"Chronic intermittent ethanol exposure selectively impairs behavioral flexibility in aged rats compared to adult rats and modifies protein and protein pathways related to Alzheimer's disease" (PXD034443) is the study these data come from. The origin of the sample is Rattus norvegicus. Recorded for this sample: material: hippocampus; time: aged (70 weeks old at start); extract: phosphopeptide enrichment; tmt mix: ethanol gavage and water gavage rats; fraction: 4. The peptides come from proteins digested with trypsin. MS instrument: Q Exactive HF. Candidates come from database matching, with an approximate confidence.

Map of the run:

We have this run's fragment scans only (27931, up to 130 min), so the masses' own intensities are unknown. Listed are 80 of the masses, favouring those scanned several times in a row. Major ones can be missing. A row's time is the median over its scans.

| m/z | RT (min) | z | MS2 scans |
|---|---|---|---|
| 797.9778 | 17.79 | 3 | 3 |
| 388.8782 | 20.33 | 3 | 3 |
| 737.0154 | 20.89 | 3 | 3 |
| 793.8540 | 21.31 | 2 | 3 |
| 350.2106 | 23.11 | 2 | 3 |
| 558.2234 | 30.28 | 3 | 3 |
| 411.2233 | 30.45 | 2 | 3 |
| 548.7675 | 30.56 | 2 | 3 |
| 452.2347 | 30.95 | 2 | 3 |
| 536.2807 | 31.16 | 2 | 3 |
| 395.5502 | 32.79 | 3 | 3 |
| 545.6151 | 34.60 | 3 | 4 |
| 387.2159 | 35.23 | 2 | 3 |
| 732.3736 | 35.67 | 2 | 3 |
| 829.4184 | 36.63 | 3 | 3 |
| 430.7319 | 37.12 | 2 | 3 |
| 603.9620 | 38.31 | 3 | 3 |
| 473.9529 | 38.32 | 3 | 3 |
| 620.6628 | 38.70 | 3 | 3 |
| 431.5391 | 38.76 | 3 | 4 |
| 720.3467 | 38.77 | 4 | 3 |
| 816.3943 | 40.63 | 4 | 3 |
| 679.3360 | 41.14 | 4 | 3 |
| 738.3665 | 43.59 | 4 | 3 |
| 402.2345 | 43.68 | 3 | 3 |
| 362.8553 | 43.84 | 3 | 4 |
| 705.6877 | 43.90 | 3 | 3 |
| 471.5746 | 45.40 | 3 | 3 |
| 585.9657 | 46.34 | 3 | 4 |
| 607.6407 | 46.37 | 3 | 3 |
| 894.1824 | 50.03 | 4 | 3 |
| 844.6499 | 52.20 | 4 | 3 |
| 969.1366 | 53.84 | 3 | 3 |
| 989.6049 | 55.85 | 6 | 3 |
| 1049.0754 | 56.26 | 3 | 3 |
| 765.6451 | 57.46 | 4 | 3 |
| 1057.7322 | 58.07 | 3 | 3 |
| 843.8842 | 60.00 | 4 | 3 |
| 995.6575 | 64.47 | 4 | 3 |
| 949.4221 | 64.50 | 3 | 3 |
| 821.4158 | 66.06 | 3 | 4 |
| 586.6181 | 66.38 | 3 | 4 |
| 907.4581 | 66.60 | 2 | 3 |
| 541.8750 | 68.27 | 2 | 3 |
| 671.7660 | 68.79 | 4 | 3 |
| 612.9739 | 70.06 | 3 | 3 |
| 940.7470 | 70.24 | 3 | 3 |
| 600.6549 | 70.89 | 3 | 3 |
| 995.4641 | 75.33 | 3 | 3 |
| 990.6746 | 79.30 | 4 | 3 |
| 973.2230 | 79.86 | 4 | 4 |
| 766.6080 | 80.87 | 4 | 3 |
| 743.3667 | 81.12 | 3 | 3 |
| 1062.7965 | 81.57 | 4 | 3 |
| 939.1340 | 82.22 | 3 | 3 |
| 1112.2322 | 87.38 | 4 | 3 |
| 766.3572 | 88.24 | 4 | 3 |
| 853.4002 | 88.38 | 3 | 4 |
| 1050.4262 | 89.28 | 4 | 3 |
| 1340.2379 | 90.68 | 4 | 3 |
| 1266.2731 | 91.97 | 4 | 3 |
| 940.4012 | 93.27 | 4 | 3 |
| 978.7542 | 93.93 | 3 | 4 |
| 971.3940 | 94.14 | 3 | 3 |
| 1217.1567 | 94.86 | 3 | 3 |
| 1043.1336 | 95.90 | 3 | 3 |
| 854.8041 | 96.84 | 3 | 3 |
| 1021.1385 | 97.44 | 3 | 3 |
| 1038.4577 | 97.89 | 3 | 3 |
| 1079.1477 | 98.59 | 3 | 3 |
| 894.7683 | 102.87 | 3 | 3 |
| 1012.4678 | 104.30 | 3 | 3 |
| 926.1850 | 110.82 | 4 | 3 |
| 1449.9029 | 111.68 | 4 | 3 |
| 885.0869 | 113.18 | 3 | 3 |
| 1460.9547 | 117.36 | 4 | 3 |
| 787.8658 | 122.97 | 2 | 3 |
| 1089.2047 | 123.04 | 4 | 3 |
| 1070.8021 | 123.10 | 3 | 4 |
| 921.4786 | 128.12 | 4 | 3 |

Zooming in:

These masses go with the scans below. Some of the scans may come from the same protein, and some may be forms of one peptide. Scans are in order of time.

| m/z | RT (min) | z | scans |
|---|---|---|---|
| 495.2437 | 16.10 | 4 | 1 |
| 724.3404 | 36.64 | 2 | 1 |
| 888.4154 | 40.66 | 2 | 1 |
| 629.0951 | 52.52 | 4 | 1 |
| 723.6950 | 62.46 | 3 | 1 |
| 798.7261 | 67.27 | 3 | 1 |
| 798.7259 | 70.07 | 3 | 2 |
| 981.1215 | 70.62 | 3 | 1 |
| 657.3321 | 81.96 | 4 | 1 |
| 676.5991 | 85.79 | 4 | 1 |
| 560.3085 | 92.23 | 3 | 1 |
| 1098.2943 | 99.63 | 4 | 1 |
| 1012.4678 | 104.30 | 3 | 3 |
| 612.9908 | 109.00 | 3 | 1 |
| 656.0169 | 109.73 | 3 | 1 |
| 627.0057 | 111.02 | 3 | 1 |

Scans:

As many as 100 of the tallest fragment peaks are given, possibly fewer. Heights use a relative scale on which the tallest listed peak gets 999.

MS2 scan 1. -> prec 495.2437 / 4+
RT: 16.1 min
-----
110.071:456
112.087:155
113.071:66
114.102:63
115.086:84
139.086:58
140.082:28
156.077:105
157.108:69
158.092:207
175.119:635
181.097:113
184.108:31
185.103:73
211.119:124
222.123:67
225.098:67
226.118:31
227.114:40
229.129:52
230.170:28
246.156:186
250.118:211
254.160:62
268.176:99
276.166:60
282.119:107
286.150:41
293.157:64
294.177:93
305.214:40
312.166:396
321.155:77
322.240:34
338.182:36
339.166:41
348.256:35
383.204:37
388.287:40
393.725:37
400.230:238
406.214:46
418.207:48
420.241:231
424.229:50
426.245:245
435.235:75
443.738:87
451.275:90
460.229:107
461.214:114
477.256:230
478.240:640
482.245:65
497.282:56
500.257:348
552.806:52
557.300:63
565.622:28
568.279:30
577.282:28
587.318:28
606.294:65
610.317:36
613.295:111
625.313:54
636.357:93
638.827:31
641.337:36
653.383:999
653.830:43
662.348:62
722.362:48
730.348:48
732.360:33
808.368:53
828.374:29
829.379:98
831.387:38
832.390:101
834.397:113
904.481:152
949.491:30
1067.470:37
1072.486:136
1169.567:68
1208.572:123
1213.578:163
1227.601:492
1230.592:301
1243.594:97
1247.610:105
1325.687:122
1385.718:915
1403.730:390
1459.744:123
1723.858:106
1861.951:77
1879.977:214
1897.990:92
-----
Rank 1: [TMTpro]-DHSSSRPSS[Phospho]PRPQR
Certainty: 85%
Also possible: anything else, probability 15%
Protein: BTB domain containing 10 (Btbd10, A0A8I6A2B2)
Explained peaks:
m/z 110.071: Imm-H
m/z 112.087: Imm-R-17
m/z 157.108: y1-18
m/z 158.092: y1-17
m/z 175.119: y1
m/z 286.150: y2-17
m/z 305.214: cleaved tag
m/z 383.204: y3-17
m/z 400.230: y3
m/z 418.207: SSSR internal
m/z 420.241: b1
m/z 557.300: b2
m/z 636.357: y5-17
m/z 653.383: y5
m/z 662.348: y12-98^2
m/z 1227.601: b9-98
m/z 1247.610: y10

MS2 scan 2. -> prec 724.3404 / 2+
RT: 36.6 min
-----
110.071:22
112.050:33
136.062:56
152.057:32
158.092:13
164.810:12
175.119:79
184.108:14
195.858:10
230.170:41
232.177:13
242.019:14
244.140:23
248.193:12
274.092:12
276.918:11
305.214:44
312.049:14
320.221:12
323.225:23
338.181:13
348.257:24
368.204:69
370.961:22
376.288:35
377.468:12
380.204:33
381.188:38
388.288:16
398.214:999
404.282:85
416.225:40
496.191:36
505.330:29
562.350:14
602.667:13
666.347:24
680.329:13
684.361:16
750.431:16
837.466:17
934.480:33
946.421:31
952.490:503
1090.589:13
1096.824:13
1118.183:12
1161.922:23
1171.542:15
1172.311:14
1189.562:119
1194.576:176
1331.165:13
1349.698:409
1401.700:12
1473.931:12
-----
Rank 1: [TMTpro]-VTGSTSDPGS[Phospho]R
Certainty: 99%
Also possible: none found
Protein: Ubiquitin carboxyl-terminal hydrolase CYLD (Cyld, Q66H62)
Explained peaks:
m/z 158.092: y1-17
m/z 175.119: y1
m/z 244.140: y2-98
m/z 305.214: cleaved tag
m/z 376.288: a1
m/z 398.214: y4-98
m/z 404.282: b1
m/z 496.191: y4
m/z 505.330: b2
m/z 562.350: b3
m/z 750.431: b5
m/z 837.466: b6
m/z 934.480: b7-18
m/z 946.421: y10-98
m/z 952.490: b7

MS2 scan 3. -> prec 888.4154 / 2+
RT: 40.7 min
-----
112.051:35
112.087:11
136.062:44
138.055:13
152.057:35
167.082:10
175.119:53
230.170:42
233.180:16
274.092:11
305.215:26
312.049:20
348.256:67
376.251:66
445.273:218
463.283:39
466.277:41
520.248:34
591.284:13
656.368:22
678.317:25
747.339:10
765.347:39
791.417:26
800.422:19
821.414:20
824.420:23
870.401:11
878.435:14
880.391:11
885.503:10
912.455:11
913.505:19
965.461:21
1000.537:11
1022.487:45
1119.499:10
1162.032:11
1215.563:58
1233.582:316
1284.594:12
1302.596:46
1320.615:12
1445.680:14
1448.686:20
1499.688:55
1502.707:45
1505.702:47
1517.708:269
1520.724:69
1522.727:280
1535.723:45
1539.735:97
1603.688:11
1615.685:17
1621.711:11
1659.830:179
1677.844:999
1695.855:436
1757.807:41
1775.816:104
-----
Rank 1: [TMTpro]-AS[Phospho]PNGSISSAGNSSR
Certainty: 99%
Also possible: none found
Protein: BTB domain containing 10 (Btbd10, A0A8I6A2B2)
Explained peaks:
m/z 112.087: Imm-R-17
m/z 175.119: y1
m/z 305.215: cleaved tag
m/z 348.256: a1
m/z 376.251: b1
m/z 445.273: b2-98
m/z 520.248: y5
m/z 591.284: y6
m/z 656.368: b4-98
m/z 678.317: y7
m/z 747.339: y8-18
m/z 765.347: y8
m/z 800.422: b6-98
m/z 878.435: y9
m/z 880.391: b6-18
m/z 913.505: b7-98
m/z 965.461: y10
m/z 1000.537: b8-98
m/z 1022.487: y11
m/z 1119.499: y12-17
m/z 1215.563: y13-18
m/z 1233.582: y13
m/z 1302.596: y14-98
m/z 1775.816: precursor

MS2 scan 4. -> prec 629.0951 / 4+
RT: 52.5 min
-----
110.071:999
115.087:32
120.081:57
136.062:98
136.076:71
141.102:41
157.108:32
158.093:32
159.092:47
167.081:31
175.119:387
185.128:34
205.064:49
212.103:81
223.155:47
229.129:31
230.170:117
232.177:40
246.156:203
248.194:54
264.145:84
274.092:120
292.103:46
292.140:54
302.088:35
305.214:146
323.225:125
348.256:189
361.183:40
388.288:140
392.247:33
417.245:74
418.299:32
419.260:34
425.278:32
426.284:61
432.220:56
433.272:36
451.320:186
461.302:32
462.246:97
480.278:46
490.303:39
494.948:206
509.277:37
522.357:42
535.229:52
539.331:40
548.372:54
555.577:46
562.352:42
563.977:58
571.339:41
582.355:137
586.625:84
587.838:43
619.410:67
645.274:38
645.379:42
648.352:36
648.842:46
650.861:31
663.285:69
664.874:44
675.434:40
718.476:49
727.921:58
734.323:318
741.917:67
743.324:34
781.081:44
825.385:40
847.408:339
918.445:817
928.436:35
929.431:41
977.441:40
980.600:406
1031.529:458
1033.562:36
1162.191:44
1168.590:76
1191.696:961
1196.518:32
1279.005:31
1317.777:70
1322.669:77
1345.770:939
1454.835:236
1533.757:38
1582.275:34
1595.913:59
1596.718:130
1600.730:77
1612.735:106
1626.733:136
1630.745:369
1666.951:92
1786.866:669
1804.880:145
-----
Rank 1: [TMTpro]-NK[TMTpro]EPNPGHLAIAQC[Carbamidomethyl]EAR
Certainty: 99%
Also possible: none found
Protein: NAD-dependent protein deacylase sirtuin-5, mitochondrial (Sirt5, Q68FX9)
Explained peaks:
m/z 110.071: Imm-H
m/z 157.108: y1-18
m/z 158.093: y1-17
m/z 175.119: y1
m/z 185.128: LA internal
m/z 212.103: PN internal
m/z 229.129: y2-17
m/z 246.156: y2
m/z 292.140: PGH internal
m/z 305.214: cleaved tag
m/z 419.260: b1
m/z 426.284: b2^2
m/z 494.948: b8^3
m/z 535.229: y4
m/z 539.331: b4^2
m/z 562.352: K[TMTpro]E internal
m/z 587.838: b5-17^2
m/z 645.274: y5-18
m/z 663.285: y5
m/z 664.874: b7-17^2
m/z 734.323: y6
m/z 741.917: b8^2
m/z 847.408: y7
m/z 918.445: y8
m/z 980.600: b3
m/z 1031.529: y9
m/z 1168.590: y10
m/z 1191.696: b5
m/z 1317.777: a7
m/z 1322.669: y12
m/z 1345.770: b7
m/z 1533.757: y14
m/z 1595.913: b9
m/z 1666.951: b10

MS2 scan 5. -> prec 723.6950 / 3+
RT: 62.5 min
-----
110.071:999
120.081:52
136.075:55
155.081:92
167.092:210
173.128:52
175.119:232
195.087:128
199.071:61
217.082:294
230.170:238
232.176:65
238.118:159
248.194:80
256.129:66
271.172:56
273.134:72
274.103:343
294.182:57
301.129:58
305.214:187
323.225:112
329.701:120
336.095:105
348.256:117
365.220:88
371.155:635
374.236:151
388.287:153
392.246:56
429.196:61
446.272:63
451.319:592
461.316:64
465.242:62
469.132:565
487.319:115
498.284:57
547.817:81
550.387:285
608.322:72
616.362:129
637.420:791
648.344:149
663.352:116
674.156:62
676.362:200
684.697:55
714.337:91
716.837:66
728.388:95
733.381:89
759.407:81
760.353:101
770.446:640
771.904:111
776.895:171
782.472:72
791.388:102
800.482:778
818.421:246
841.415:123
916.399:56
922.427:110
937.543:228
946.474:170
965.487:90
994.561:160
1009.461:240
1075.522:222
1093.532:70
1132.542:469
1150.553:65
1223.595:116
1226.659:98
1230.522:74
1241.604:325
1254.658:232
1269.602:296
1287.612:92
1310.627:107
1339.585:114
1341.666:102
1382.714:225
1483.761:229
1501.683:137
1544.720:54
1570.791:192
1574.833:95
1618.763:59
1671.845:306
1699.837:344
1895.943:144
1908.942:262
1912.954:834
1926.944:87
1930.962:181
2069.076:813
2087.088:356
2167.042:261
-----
Rank 1: [TMTpro]-S[Phospho]LESDQEGHYSVK[TMTpro] via the M+2 peak
Certainty: 98%
Also possible: none found
Protein: FERM domain containing 4A (Frmd4a, A0A8I6AR03)
Explained peaks:
m/z 110.071: Imm-H
m/z 136.075: Imm-Y
m/z 305.214: cleaved tag
m/z 451.319: y1
m/z 487.319: b2-98
m/z 550.387: y2
m/z 616.362: b3-98
m/z 637.420: y3
m/z 714.337: b3
m/z 716.837: b10-98^2
m/z 760.353: b11-98^2
m/z 782.472: y4-18
m/z 800.482: y4
m/z 818.421: b5-98
m/z 916.399: b5
m/z 937.543: y5
m/z 946.474: b6-98
m/z 994.561: y6
m/z 1075.522: b7-98
m/z 1132.542: b8-98
m/z 1230.522: b8
m/z 1269.602: b9-98
m/z 1618.763: b12-98
m/z 2167.042: precursor

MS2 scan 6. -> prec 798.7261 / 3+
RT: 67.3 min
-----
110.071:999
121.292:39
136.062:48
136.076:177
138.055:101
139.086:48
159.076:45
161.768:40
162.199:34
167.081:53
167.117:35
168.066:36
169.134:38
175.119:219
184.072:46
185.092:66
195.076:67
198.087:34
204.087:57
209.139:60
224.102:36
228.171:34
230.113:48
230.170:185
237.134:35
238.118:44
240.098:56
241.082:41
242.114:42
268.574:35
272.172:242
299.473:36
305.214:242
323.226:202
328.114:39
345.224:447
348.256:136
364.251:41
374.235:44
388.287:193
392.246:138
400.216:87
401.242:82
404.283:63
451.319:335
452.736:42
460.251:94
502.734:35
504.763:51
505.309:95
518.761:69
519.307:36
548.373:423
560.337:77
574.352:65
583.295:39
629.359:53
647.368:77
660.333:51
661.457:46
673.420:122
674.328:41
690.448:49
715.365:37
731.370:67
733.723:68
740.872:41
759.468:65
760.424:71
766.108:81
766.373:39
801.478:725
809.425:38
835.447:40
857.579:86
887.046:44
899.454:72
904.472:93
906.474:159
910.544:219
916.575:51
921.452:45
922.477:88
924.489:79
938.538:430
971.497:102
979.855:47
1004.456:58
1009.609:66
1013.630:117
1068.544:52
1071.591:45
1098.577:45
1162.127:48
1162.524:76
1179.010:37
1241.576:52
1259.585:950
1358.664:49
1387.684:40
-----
Rank 1: [TMTpro]-SLS[Phospho]VQHVPSSQEAAEDGIR
Certainty: 95%
Also possible: none found
Protein: Neuronal acetylcholine receptor subunit alpha-4 (Chrna4, P09483)
Explained peaks:
m/z 110.071: Imm-H
m/z 167.081: PS-18 internal
m/z 175.119: y1
m/z 185.092: PS internal
m/z 209.139: HV-28 internal
m/z 237.134: HV internal
m/z 305.214: cleaved tag
m/z 345.224: y3
m/z 364.251: a1
m/z 392.246: b1
m/z 460.251: y4
m/z 518.761: b6^2
m/z 519.307: b7-98^2
m/z 574.352: b3-98
m/z 660.333: y6
m/z 673.420: b4-98
m/z 731.370: y7
m/z 801.478: b5-98
m/z 899.454: b5
m/z 938.538: b6-98
m/z 1162.524: y11
m/z 1241.576: y12-18
m/z 1259.585: y12
m/z 1358.664: y13

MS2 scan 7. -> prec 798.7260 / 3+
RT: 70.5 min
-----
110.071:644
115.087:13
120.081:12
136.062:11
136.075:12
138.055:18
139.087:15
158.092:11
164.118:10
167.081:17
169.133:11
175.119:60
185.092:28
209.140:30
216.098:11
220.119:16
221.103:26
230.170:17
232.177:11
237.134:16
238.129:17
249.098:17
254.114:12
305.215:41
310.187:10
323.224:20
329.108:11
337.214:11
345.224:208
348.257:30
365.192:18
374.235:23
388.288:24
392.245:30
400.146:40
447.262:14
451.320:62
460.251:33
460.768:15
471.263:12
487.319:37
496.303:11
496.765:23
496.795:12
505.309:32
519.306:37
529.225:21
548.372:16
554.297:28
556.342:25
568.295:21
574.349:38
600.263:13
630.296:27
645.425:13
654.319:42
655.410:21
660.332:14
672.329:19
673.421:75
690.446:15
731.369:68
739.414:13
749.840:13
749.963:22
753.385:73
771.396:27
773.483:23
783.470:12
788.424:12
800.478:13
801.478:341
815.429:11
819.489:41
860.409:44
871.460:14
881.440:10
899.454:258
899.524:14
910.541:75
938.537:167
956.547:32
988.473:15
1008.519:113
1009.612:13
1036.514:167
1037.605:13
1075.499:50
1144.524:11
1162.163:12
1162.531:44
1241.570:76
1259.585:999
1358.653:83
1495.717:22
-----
The same precursor as scan 6, but 3 min later. A modification may sit on another residue here, which would move the fragments between the two sites. Shared peaks include that scan's y1, y3, y4, y6, y7, y11, y12 and y13.
Rank 1: [TMTpro]-S[Phospho]LSVQHVPSSQEAAEDGIR
Certainty: 85%
Also possible: [TMTpro]-SLS[Phospho]VQHVPSSQEAAEDGIR, probability 10%
Protein: Neuronal acetylcholine receptor subunit alpha-4 (Chrna4, P09483)
Explained peaks, taking the likeliest candidate:
m/z 110.071: Imm-H
m/z 158.092: y1-17
m/z 167.081: PS-18 internal
m/z 175.119: y1
m/z 185.092: PS internal
m/z 209.140: HV-28 internal
m/z 216.098: SQ internal
m/z 237.134: HV internal
m/z 305.215: cleaved tag
m/z 345.224: y3
m/z 365.192: VQH internal
m/z 460.251: y4
m/z 487.319: b2-98
m/z 519.306: b7-98^2
m/z 529.225: PSSQE internal
m/z 568.295: b7^2
m/z 574.349: b3-98
m/z 600.263: PSSQEA internal
m/z 630.296: y12^2
m/z 654.319: b3-18
m/z 660.332: y6
m/z 672.329: b3
m/z 673.421: b4-98
m/z 731.369: y7
m/z 753.385: b4-18
m/z 771.396: b4
m/z 801.478: b5-98
m/z 860.409: y8
m/z 871.460: a5
m/z 881.440: b5-18
m/z 899.454: b5
m/z 938.537: b6-98
m/z 988.473: y9
m/z 1008.519: a6
m/z 1036.514: b6
m/z 1037.605: b7-98
m/z 1075.499: y10
m/z 1144.524: y11-18
m/z 1162.531: y11
m/z 1241.570: y12-18
m/z 1259.585: y12
m/z 1358.653: y13
m/z 1495.717: y14

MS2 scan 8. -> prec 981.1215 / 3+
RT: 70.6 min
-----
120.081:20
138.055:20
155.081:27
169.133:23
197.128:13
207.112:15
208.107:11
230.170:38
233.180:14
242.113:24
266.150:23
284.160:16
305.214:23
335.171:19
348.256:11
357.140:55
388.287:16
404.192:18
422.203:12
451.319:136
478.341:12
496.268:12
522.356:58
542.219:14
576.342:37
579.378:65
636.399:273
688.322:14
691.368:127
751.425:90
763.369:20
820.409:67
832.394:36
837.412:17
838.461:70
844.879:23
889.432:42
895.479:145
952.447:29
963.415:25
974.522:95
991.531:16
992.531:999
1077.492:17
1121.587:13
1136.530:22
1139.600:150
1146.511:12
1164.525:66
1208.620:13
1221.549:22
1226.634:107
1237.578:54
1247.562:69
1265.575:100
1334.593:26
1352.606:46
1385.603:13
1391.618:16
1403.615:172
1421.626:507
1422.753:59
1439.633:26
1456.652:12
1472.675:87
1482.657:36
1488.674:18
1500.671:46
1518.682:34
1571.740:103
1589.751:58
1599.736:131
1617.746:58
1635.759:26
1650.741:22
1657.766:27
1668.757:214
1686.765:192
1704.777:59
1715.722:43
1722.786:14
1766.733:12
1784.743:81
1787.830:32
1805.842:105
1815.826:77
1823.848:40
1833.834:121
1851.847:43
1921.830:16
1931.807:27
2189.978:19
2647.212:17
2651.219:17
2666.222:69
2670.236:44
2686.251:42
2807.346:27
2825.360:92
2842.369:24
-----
Rank 1: [TMTpro]-RDDEC[Carbamidomethyl]PSTSS[Phospho]PVSFPGSDGGAK[TMTpro]
Certainty: 98%
Also possible: none found
Protein: Ubiquitin carboxyl-terminal hydrolase 4 (Usp4, B2GUZ1)
Explained peaks:
m/z 120.081: Imm-F
m/z 155.081: PG internal
m/z 169.133: PV-28 internal
m/z 197.128: PV internal
m/z 242.113: PGS internal
m/z 266.150: PVS-18 internal
m/z 284.160: PVS internal
m/z 305.214: cleaved tag
m/z 357.140: PGSD internal
m/z 451.319: y1
m/z 522.356: y2
m/z 576.342: b2
m/z 579.378: y3
m/z 636.399: y4
m/z 691.368: b3
m/z 751.425: y5
m/z 820.409: b4
m/z 838.461: y6
m/z 895.479: y7
m/z 963.415: b5-17
m/z 974.522: y8-18
m/z 992.531: y8
m/z 1077.492: b6
m/z 1121.587: y9-18
m/z 1136.530: a7
m/z 1139.600: y9
m/z 1146.511: b7-18
m/z 1164.525: b7
m/z 1208.620: y10-18
m/z 1226.634: y10
m/z 1237.578: a8
m/z 1247.562: b8-18
m/z 1265.575: b8
m/z 1334.593: b9-18
m/z 1352.606: b9
m/z 1421.626: b10-98
m/z 1422.753: y12
m/z 1518.682: b11-98
m/z 1571.740: y13-18
m/z 1589.751: y13
m/z 1617.746: b12-98
m/z 1704.777: b13-98
m/z 1715.722: b12
m/z 1784.743: b13-18
m/z 1851.847: b14-98
m/z 1931.807: b14-18

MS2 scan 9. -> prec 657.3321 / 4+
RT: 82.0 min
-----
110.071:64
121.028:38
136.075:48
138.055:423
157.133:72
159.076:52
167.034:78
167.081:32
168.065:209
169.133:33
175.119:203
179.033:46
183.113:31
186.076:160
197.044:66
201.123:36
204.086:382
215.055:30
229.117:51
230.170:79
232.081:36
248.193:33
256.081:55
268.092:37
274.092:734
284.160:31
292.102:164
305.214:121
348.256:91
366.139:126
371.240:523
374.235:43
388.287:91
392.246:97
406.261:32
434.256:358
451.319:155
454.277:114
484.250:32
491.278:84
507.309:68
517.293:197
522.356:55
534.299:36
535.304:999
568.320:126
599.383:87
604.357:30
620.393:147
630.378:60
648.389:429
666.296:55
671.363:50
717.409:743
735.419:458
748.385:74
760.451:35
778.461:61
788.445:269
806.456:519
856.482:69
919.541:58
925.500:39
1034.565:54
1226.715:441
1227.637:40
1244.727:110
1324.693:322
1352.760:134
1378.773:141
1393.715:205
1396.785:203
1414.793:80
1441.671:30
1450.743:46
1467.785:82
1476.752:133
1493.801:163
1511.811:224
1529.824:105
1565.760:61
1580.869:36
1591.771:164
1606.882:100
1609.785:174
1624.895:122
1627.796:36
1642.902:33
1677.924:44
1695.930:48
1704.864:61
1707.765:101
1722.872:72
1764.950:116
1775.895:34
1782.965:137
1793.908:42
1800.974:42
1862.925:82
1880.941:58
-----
Rank 1: [TMTpro]-ETISAIDTS[Phospho]PK[TMTpro]ENT[Phospho]PVR
Certainty: 70%
Also possible: [TMTpro]-ETISAIDT[Phospho]SPK[TMTpro]ENT[Phospho]PVR, probability 30%
Protein: Shisa family member 6 (Shisa6, A0A8I6AEE6)
Explained peaks, taking the likeliest candidate:
m/z 159.076: SA internal
m/z 175.119: y1
m/z 183.113: IS-18 internal
m/z 201.123: IS internal
m/z 229.117: ID internal
m/z 305.214: cleaved tag
m/z 371.240: y3
m/z 406.261: a1
m/z 434.256: b1
m/z 454.277: y4-98
m/z 507.309: a2
m/z 517.293: b2-18
m/z 535.304: b2
m/z 568.320: y5-98
m/z 620.393: a3
m/z 630.378: b3-18
m/z 648.389: b3
m/z 666.296: y5
m/z 717.409: b4-18
m/z 735.419: b4
m/z 778.461: a5
m/z 788.445: b5-18
m/z 806.456: b5
m/z 919.541: b6
m/z 1034.565: b7
m/z 1226.715: y8-98
m/z 1227.637: y7
m/z 1324.693: y8
m/z 1393.715: y9-98
m/z 1609.785: y11-98
m/z 1707.765: y11
m/z 1722.872: y12-98
m/z 1793.908: y13-98
m/z 1880.941: y14-98

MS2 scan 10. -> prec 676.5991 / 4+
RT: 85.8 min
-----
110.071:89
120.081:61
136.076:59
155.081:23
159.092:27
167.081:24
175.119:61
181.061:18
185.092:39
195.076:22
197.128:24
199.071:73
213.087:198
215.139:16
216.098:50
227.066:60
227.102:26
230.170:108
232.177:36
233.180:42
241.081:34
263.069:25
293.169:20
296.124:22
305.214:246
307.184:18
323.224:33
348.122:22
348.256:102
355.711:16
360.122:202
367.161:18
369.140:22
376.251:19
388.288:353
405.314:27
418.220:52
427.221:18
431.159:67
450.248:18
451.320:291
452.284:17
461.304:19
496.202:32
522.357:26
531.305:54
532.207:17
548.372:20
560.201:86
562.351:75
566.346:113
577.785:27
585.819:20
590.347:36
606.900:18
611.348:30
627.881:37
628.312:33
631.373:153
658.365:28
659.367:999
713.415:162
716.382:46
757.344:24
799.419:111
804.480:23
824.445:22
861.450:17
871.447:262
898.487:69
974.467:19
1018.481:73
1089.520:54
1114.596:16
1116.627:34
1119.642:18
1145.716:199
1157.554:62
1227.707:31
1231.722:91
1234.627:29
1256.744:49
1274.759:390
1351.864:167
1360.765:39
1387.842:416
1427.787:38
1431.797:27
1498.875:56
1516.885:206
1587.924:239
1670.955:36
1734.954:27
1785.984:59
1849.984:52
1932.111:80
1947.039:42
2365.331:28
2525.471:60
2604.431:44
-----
Rank 1: [Acetyl]-S[Phospho]DK[TMTpro]PDM[Oxidation]AEIEK[TMTpro]FDK[TMTpro]
Certainty: 99%
Also possible: none found
Protein: Thymosin beta-4 (Tmsb4x, P62329)
Explained peaks:
m/z 120.081: Imm-F
m/z 185.092: PD-28 internal
m/z 213.087: PD internal
m/z 227.066: b2-98
m/z 263.069: DM[Oxidation] internal
m/z 305.214: cleaved tag
m/z 348.122: M[Oxidation]AE internal
m/z 360.122: PDM[Oxidation] internal
m/z 431.159: PDM[Oxidation]A internal
m/z 451.320: y1
m/z 560.201: PDM[Oxidation]AE internal
m/z 562.351: EK[TMTpro] internal
m/z 566.346: y2
m/z 659.367: b3-98
m/z 713.415: y3
m/z 757.344: b3
m/z 804.480: EIEK[TMTpro] internal
m/z 824.445: EK[TMTpro]FD internal
m/z 871.447: b5-98
m/z 1018.481: b6-98
m/z 1089.520: b7-98
m/z 1145.716: y4
m/z 1256.744: y5-18
m/z 1274.759: y5
m/z 1387.842: y6
m/z 1498.875: y7-18
m/z 1516.885: y7
m/z 1587.924: y8
m/z 1670.955: y9-64
m/z 1734.954: y9
m/z 1785.984: y10-64
m/z 1849.984: y10
m/z 1947.039: y11

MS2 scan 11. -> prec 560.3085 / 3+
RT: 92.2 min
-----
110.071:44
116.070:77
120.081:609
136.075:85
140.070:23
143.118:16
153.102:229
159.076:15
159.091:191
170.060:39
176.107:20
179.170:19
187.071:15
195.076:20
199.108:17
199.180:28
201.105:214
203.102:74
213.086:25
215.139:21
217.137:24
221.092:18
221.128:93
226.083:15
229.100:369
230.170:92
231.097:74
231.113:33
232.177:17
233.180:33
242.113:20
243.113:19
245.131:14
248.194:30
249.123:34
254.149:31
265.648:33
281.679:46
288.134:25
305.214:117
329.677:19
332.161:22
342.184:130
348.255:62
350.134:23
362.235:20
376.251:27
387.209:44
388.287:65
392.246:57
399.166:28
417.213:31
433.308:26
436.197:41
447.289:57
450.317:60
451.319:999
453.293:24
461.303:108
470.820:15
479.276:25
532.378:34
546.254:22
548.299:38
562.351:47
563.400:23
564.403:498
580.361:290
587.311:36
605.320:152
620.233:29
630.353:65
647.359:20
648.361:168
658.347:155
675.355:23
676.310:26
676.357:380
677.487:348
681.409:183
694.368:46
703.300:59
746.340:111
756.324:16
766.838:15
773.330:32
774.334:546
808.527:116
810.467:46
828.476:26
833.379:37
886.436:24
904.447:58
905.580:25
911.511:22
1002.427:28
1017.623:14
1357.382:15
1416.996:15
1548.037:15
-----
Rank 1: [TMTpro]-SSS[Phospho]GAPMLIK[TMTpro]
Certainty: 90%
Also possible: [TMTpro]-SS[Phospho]SGAPMLIK[TMTpro], probability 5%
Protein: Neuronal acetylcholine receptor subunit alpha-4 (Chrna4, P09483)
Explained peaks, taking the likeliest candidate:
m/z 305.214: cleaved tag
m/z 342.184: PML internal
m/z 392.246: b1
m/z 433.308: y1-18
m/z 451.319: y1
m/z 453.293: y5^2
m/z 479.276: b2
m/z 548.299: b3-98
m/z 564.403: y2
m/z 605.320: b4-98
m/z 676.357: b5-98
m/z 677.487: y3
m/z 703.300: b4
m/z 746.340: a5
m/z 756.324: b5-18
m/z 774.334: b5
m/z 808.527: y4
m/z 904.447: b7-98
m/z 905.580: y5
m/z 1002.427: b7

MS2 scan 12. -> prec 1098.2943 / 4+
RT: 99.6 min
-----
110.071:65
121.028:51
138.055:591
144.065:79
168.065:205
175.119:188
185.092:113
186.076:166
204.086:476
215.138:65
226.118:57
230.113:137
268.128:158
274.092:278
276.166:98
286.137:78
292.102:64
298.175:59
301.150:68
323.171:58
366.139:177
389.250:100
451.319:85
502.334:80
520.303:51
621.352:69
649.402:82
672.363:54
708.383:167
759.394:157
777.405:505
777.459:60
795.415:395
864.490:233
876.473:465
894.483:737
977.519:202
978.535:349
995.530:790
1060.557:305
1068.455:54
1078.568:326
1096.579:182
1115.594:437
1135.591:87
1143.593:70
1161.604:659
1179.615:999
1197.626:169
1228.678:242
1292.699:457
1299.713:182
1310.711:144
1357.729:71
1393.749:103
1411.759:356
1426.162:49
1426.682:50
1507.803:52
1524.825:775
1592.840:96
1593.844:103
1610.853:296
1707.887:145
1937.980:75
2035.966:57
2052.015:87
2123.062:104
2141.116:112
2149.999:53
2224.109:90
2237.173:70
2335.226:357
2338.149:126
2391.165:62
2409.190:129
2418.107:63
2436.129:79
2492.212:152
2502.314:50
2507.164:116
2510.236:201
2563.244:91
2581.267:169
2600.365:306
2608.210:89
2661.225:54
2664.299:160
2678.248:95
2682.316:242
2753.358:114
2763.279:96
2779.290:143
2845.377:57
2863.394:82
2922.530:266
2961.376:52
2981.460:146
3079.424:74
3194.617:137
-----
Rank 1: [TMTpro]-TNTSSVTTTITQATATANTANTENS[Phospho]PQALHNSQFLLTR
Certainty: 99%
Also possible: none found
Protein: E3 ubiquitin-protein ligase KCMF1 (Kcmf1, A0A0G2JX46)
Explained peaks:
m/z 110.071: Imm-H
m/z 175.119: y1
m/z 215.138: TI internal
m/z 226.118: PQ internal
m/z 230.113: TQ internal
m/z 276.166: y2
m/z 301.150: TQA internal
m/z 389.250: y3
m/z 502.334: y4
m/z 520.303: b2
m/z 621.352: b3
m/z 649.402: y5
m/z 708.383: b4
m/z 777.405: b5-18
m/z 777.459: y6
m/z 795.415: b5
m/z 864.490: y7
m/z 876.473: b6-18
m/z 894.483: b6
m/z 977.519: b7-18
m/z 978.535: y8
m/z 995.530: b7
m/z 1078.568: b8-18
m/z 1096.579: b8
m/z 1115.594: y9
m/z 1179.615: b9-18
m/z 1197.626: b9
m/z 1228.678: y10
m/z 1292.699: b10-18
m/z 1299.713: y11
m/z 1310.711: b10
m/z 1393.749: b11-18
m/z 1411.759: b11
m/z 1426.162: y26^2
m/z 1507.803: y13-17
m/z 1524.825: y13
m/z 1592.840: b13-18
m/z 1593.844: b13-18 isotope
m/z 1610.853: b13
m/z 1707.887: y15-98
m/z 1937.980: b17-17
m/z 2035.966: y17
m/z 2123.062: y19-98
m/z 2149.999: y18
m/z 2224.109: b20-17
m/z 2338.149: b21-17
m/z 2409.190: y22-98
m/z 2418.107: y21-18
m/z 2436.129: y21
m/z 2507.164: y22
m/z 2510.236: y23-98
m/z 2581.267: y24-98
m/z 2608.210: y23
m/z 2661.225: y24-18
m/z 2682.316: b24-17
m/z 2753.358: y26-98
m/z 2763.279: y25-17
m/z 2961.376: y27-18

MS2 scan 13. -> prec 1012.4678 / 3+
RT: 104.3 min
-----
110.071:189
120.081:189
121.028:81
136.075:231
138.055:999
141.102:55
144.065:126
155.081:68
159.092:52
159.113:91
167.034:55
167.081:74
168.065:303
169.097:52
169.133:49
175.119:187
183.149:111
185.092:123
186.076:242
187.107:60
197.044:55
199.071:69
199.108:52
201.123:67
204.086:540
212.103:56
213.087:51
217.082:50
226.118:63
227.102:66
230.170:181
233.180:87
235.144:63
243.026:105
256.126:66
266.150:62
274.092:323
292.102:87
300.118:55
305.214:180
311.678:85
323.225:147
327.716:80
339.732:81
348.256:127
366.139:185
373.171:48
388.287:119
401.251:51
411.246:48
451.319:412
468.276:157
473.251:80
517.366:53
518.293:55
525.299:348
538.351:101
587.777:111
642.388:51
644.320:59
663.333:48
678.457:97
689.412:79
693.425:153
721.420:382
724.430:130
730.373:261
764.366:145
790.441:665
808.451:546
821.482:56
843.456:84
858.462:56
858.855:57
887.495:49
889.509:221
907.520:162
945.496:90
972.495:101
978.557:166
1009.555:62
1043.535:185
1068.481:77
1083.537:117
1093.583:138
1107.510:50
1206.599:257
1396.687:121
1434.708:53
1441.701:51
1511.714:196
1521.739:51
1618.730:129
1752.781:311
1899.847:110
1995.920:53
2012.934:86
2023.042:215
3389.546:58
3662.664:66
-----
Rank 1: [TMTpro]-SHLSESC[Carbamidomethyl]S[Phospho]IESDIYAEIPDETLR
Certainty: 98%
Also possible: none found
Protein: Protein-tyrosine kinase 2-beta (Ptk2b, P70600)
Explained peaks:
m/z 110.071: Imm-H
m/z 136.075: Imm-Y
m/z 175.119: y1
m/z 305.214: cleaved tag
m/z 473.251: b6^2
m/z 518.293: y4
m/z 587.777: b8-98^2
m/z 642.388: b3
m/z 644.320: b9-98^2
m/z 730.373: y6
m/z 843.456: y7
m/z 858.462: b5
m/z 858.855: b12^2
m/z 945.496: b6
m/z 972.495: y8
m/z 1043.535: y9
m/z 1206.599: y10
m/z 1434.708: y12
m/z 1521.739: y13
m/z 1618.730: b12-98

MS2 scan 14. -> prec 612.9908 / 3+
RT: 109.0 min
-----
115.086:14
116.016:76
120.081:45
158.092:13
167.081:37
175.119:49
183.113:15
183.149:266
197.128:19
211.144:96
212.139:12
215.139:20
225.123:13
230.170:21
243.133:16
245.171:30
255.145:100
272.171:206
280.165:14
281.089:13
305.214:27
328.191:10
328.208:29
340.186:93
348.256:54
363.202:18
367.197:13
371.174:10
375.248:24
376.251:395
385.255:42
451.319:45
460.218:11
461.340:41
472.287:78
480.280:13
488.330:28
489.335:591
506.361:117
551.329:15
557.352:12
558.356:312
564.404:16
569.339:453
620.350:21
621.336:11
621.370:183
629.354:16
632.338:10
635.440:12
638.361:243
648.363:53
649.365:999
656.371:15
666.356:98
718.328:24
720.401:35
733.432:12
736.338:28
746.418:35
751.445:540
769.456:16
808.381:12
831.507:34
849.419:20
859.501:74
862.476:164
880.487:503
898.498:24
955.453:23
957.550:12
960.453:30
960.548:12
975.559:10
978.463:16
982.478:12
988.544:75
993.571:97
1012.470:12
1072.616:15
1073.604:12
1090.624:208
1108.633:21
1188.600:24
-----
Rank 1: [TMTpro]-ALC[Carbamidomethyl]PLEIS[Phospho]PSLPR
Certainty: 99%
Also possible: none found
Protein: Immunoglobulin superfamily, DCC subclass, member 4 (Igdcc4, A0ABK0LS12)
Explained peaks:
m/z 158.092: y1-17
m/z 175.119: y1
m/z 183.149: PL-28 internal
m/z 211.144: PL internal
m/z 215.139: LE-28 internal
m/z 225.123: LE-18 internal
m/z 243.133: LE internal
m/z 255.145: y2-17
m/z 272.171: y2
m/z 281.089: IS[Phospho] internal
m/z 305.214: cleaved tag
m/z 340.186: PLE internal
m/z 348.256: a1
m/z 371.174: LC[Carbamidomethyl]P internal
m/z 376.251: b1
m/z 385.255: y3
m/z 461.340: a2
m/z 472.287: y4
m/z 489.335: b2
m/z 551.329: y5-18
m/z 569.339: y5
m/z 621.370: a3
m/z 638.361: y6-98
m/z 649.365: b3
m/z 718.328: y6-18
m/z 736.338: y6
m/z 746.418: b4
m/z 751.445: y7-98
m/z 831.507: a5
m/z 849.419: y7
m/z 859.501: b5
m/z 880.487: y8-98
m/z 960.453: y8-18
m/z 960.548: a6
m/z 978.463: y8
m/z 988.544: b6
m/z 993.571: y9-98
m/z 1090.624: y10-98
m/z 1188.600: y10

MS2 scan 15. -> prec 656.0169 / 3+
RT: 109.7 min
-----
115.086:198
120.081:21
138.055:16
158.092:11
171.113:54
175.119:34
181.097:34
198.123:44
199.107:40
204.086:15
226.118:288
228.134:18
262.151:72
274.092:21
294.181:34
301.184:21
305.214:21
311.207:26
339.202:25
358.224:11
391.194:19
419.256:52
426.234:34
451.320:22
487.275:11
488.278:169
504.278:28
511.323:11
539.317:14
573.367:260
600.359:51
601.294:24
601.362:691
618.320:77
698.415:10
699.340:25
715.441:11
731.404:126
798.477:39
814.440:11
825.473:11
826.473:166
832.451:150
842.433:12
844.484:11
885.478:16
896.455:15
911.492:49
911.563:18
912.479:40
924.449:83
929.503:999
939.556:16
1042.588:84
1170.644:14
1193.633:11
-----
Rank 1: [TMTpro]-NS[Phospho]LPQIPTLNLESR
Certainty: 99%
Also possible: none found
Protein: Protein-tyrosine kinase 2-beta (Ptk2b, P70600)
Explained peaks:
m/z 158.092: y1-17
m/z 171.113: PT-28 internal
m/z 175.119: y1
m/z 181.097: PT-18 internal
m/z 198.123: PQ-28 internal
m/z 199.107: PT internal
m/z 226.118: PQ internal
m/z 228.134: LN internal
m/z 262.151: y2
m/z 305.214: cleaved tag
m/z 339.202: LPQ internal
m/z 391.194: y3
m/z 419.256: b1
m/z 426.234: PTLN internal
m/z 488.278: b2-98
m/z 504.278: y4
m/z 539.317: PTLNL internal
m/z 601.294: y5-17
m/z 601.362: b3-98
m/z 618.320: y5
m/z 698.415: b4-98
m/z 699.340: b3
m/z 731.404: y6
m/z 814.440: y7-18
m/z 826.473: b5-98
m/z 832.451: y7
m/z 896.455: a5
m/z 911.492: y8-18
m/z 912.479: y8-17
m/z 924.449: b5
m/z 929.503: y8
m/z 939.556: b6-98
m/z 1042.588: y9
m/z 1170.644: y10

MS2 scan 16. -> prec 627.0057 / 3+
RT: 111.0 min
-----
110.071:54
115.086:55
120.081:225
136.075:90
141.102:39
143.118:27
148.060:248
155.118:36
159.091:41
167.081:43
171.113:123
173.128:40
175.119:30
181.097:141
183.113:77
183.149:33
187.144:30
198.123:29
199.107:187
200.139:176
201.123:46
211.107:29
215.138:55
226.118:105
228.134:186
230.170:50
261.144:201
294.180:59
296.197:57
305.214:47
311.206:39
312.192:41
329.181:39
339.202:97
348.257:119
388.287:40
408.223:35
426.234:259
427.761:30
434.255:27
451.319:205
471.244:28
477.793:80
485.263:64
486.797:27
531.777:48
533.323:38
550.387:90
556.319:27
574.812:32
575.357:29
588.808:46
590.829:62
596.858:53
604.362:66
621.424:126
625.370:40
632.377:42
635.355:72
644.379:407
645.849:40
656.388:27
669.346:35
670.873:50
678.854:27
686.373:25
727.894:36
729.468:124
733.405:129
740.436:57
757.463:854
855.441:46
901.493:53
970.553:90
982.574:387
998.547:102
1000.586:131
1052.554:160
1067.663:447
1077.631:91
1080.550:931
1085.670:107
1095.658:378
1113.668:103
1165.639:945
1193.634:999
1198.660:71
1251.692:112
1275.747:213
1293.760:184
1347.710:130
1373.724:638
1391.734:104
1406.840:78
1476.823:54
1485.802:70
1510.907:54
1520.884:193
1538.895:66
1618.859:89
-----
Rank 1: [TMTpro]-RNS[Phospho]LPQIPTLNLE
Certainty: 99%
Also possible: none found
Protein: Protein-tyrosine kinase 2-beta (Ptk2b, P70600)
Explained peaks:
m/z 148.060: y1
m/z 171.113: PT-28 internal
m/z 181.097: PT-18 internal
m/z 187.144: TL-28 internal
m/z 198.123: PQ-28 internal
m/z 199.107: PT internal
m/z 200.139: LN-28 internal
m/z 215.138: TL internal
m/z 226.118: PQ internal
m/z 228.134: LN internal
m/z 261.144: y2
m/z 294.180: IPT-18 internal
m/z 305.214: cleaved tag
m/z 312.192: IPT internal
m/z 329.181: TLN internal
m/z 339.202: LPQ internal
m/z 426.234: PTLN internal
m/z 427.761: b5-98^2
m/z 471.244: y4-17
m/z 531.777: b6-18^2
m/z 575.357: b2
m/z 588.808: b7-17^2
m/z 596.858: b8-98^2
m/z 644.379: b3-98
m/z 645.849: b8^2
m/z 669.346: y6-17
m/z 686.373: y6
m/z 757.463: b4-98
m/z 855.441: b4
m/z 982.574: b6-98
m/z 1052.554: a6
m/z 1080.550: b6
m/z 1095.658: b7-98
m/z 1165.639: a7
m/z 1193.634: b7
m/z 1293.760: b9-98
m/z 1373.724: b9-18
m/z 1391.734: b9
m/z 1406.840: b10-98
m/z 1520.884: b11-98
m/z 1618.859: b11

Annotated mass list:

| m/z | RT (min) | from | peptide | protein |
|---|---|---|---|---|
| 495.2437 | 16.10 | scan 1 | [TMTpro]-DHSSSRPSS[Phospho]PRPQR | Btbd10 |
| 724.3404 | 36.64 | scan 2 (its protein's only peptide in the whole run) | [TMTpro]-VTGSTSDPGS[Phospho]R | Cyld (rests on one peptide) |
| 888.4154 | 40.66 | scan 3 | [TMTpro]-AS[Phospho]PNGSISSAGNSSR | Btbd10 |
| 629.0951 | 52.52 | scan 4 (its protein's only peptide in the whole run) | [TMTpro]-NK[TMTpro]EPNPGHLAIAQC[Carbamidomethyl]EAR | Sirt5 (rests on one peptide) |
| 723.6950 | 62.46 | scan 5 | [TMTpro]-S[Phospho]LESDQEGHYSVK[TMTpro] via the M+2 peak | Frmd4a |
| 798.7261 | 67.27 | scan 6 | [TMTpro]-SLS[Phospho]VQHVPSSQEAAEDGIR | Chrna4 |
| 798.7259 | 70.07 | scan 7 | [TMTpro]-S[Phospho]LSVQHVPSSQEAAEDGIR (site uncertain) | Chrna4 |
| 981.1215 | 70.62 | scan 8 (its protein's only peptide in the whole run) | [TMTpro]-RDDEC[Carbamidomethyl]PSTSS[Phospho]PVSFPGSDGGAK[TMTpro] | Usp4 (rests on one peptide) |
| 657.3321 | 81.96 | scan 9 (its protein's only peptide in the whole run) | [TMTpro]-ETISAIDTS[Phospho]PK[TMTpro]ENT[Phospho]PVR (site uncertain) | Shisa6 (rests on one peptide) |
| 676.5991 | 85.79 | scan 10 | [Acetyl]-S[Phospho]DK[TMTpro]PDM[Oxidation]AEIEK[TMTpro]FDK[TMTpro] | Tmsb4x |
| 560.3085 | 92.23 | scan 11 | [TMTpro]-SSS[Phospho]GAPMLIK[TMTpro] (site uncertain) | Chrna4 |
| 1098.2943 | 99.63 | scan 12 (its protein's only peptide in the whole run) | [TMTpro]-TNTSSVTTTITQATATANTANTENS[Phospho]PQALHNSQFLLTR | Kcmf1 (rests on one peptide) |
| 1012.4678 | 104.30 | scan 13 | [TMTpro]-SHLSESC[Carbamidomethyl]S[Phospho]IESDIYAEIPDETLR | Ptk2b |
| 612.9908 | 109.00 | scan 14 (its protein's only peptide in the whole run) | [TMTpro]-ALC[Carbamidomethyl]PLEIS[Phospho]PSLPR | Igdcc4 (rests on one peptide) |
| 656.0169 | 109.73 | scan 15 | [TMTpro]-NS[Phospho]LPQIPTLNLESR | Ptk2b |
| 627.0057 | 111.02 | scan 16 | [TMTpro]-RNS[Phospho]LPQIPTLNLE | Ptk2b |

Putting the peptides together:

- Scans 1 and 3: 2 peptides of BTB domain containing 10 (Btbd10, A0A8I6A2B2). These scans cover residues 112-140 of its 483 residues.
- Scans 6, 7 and 11: 2 peptides of Neuronal acetylcholine receptor subunit alpha-4 (Chrna4, P09483). These scans cover residues 458-467 and 470-488 of its 630 residues.
- Scans 13, 15 and 16: 3 peptides of Protein-tyrosine kinase 2-beta (Ptk2b, P70600). These scans cover residues 373-387 and 389-411 of its 1009 residues.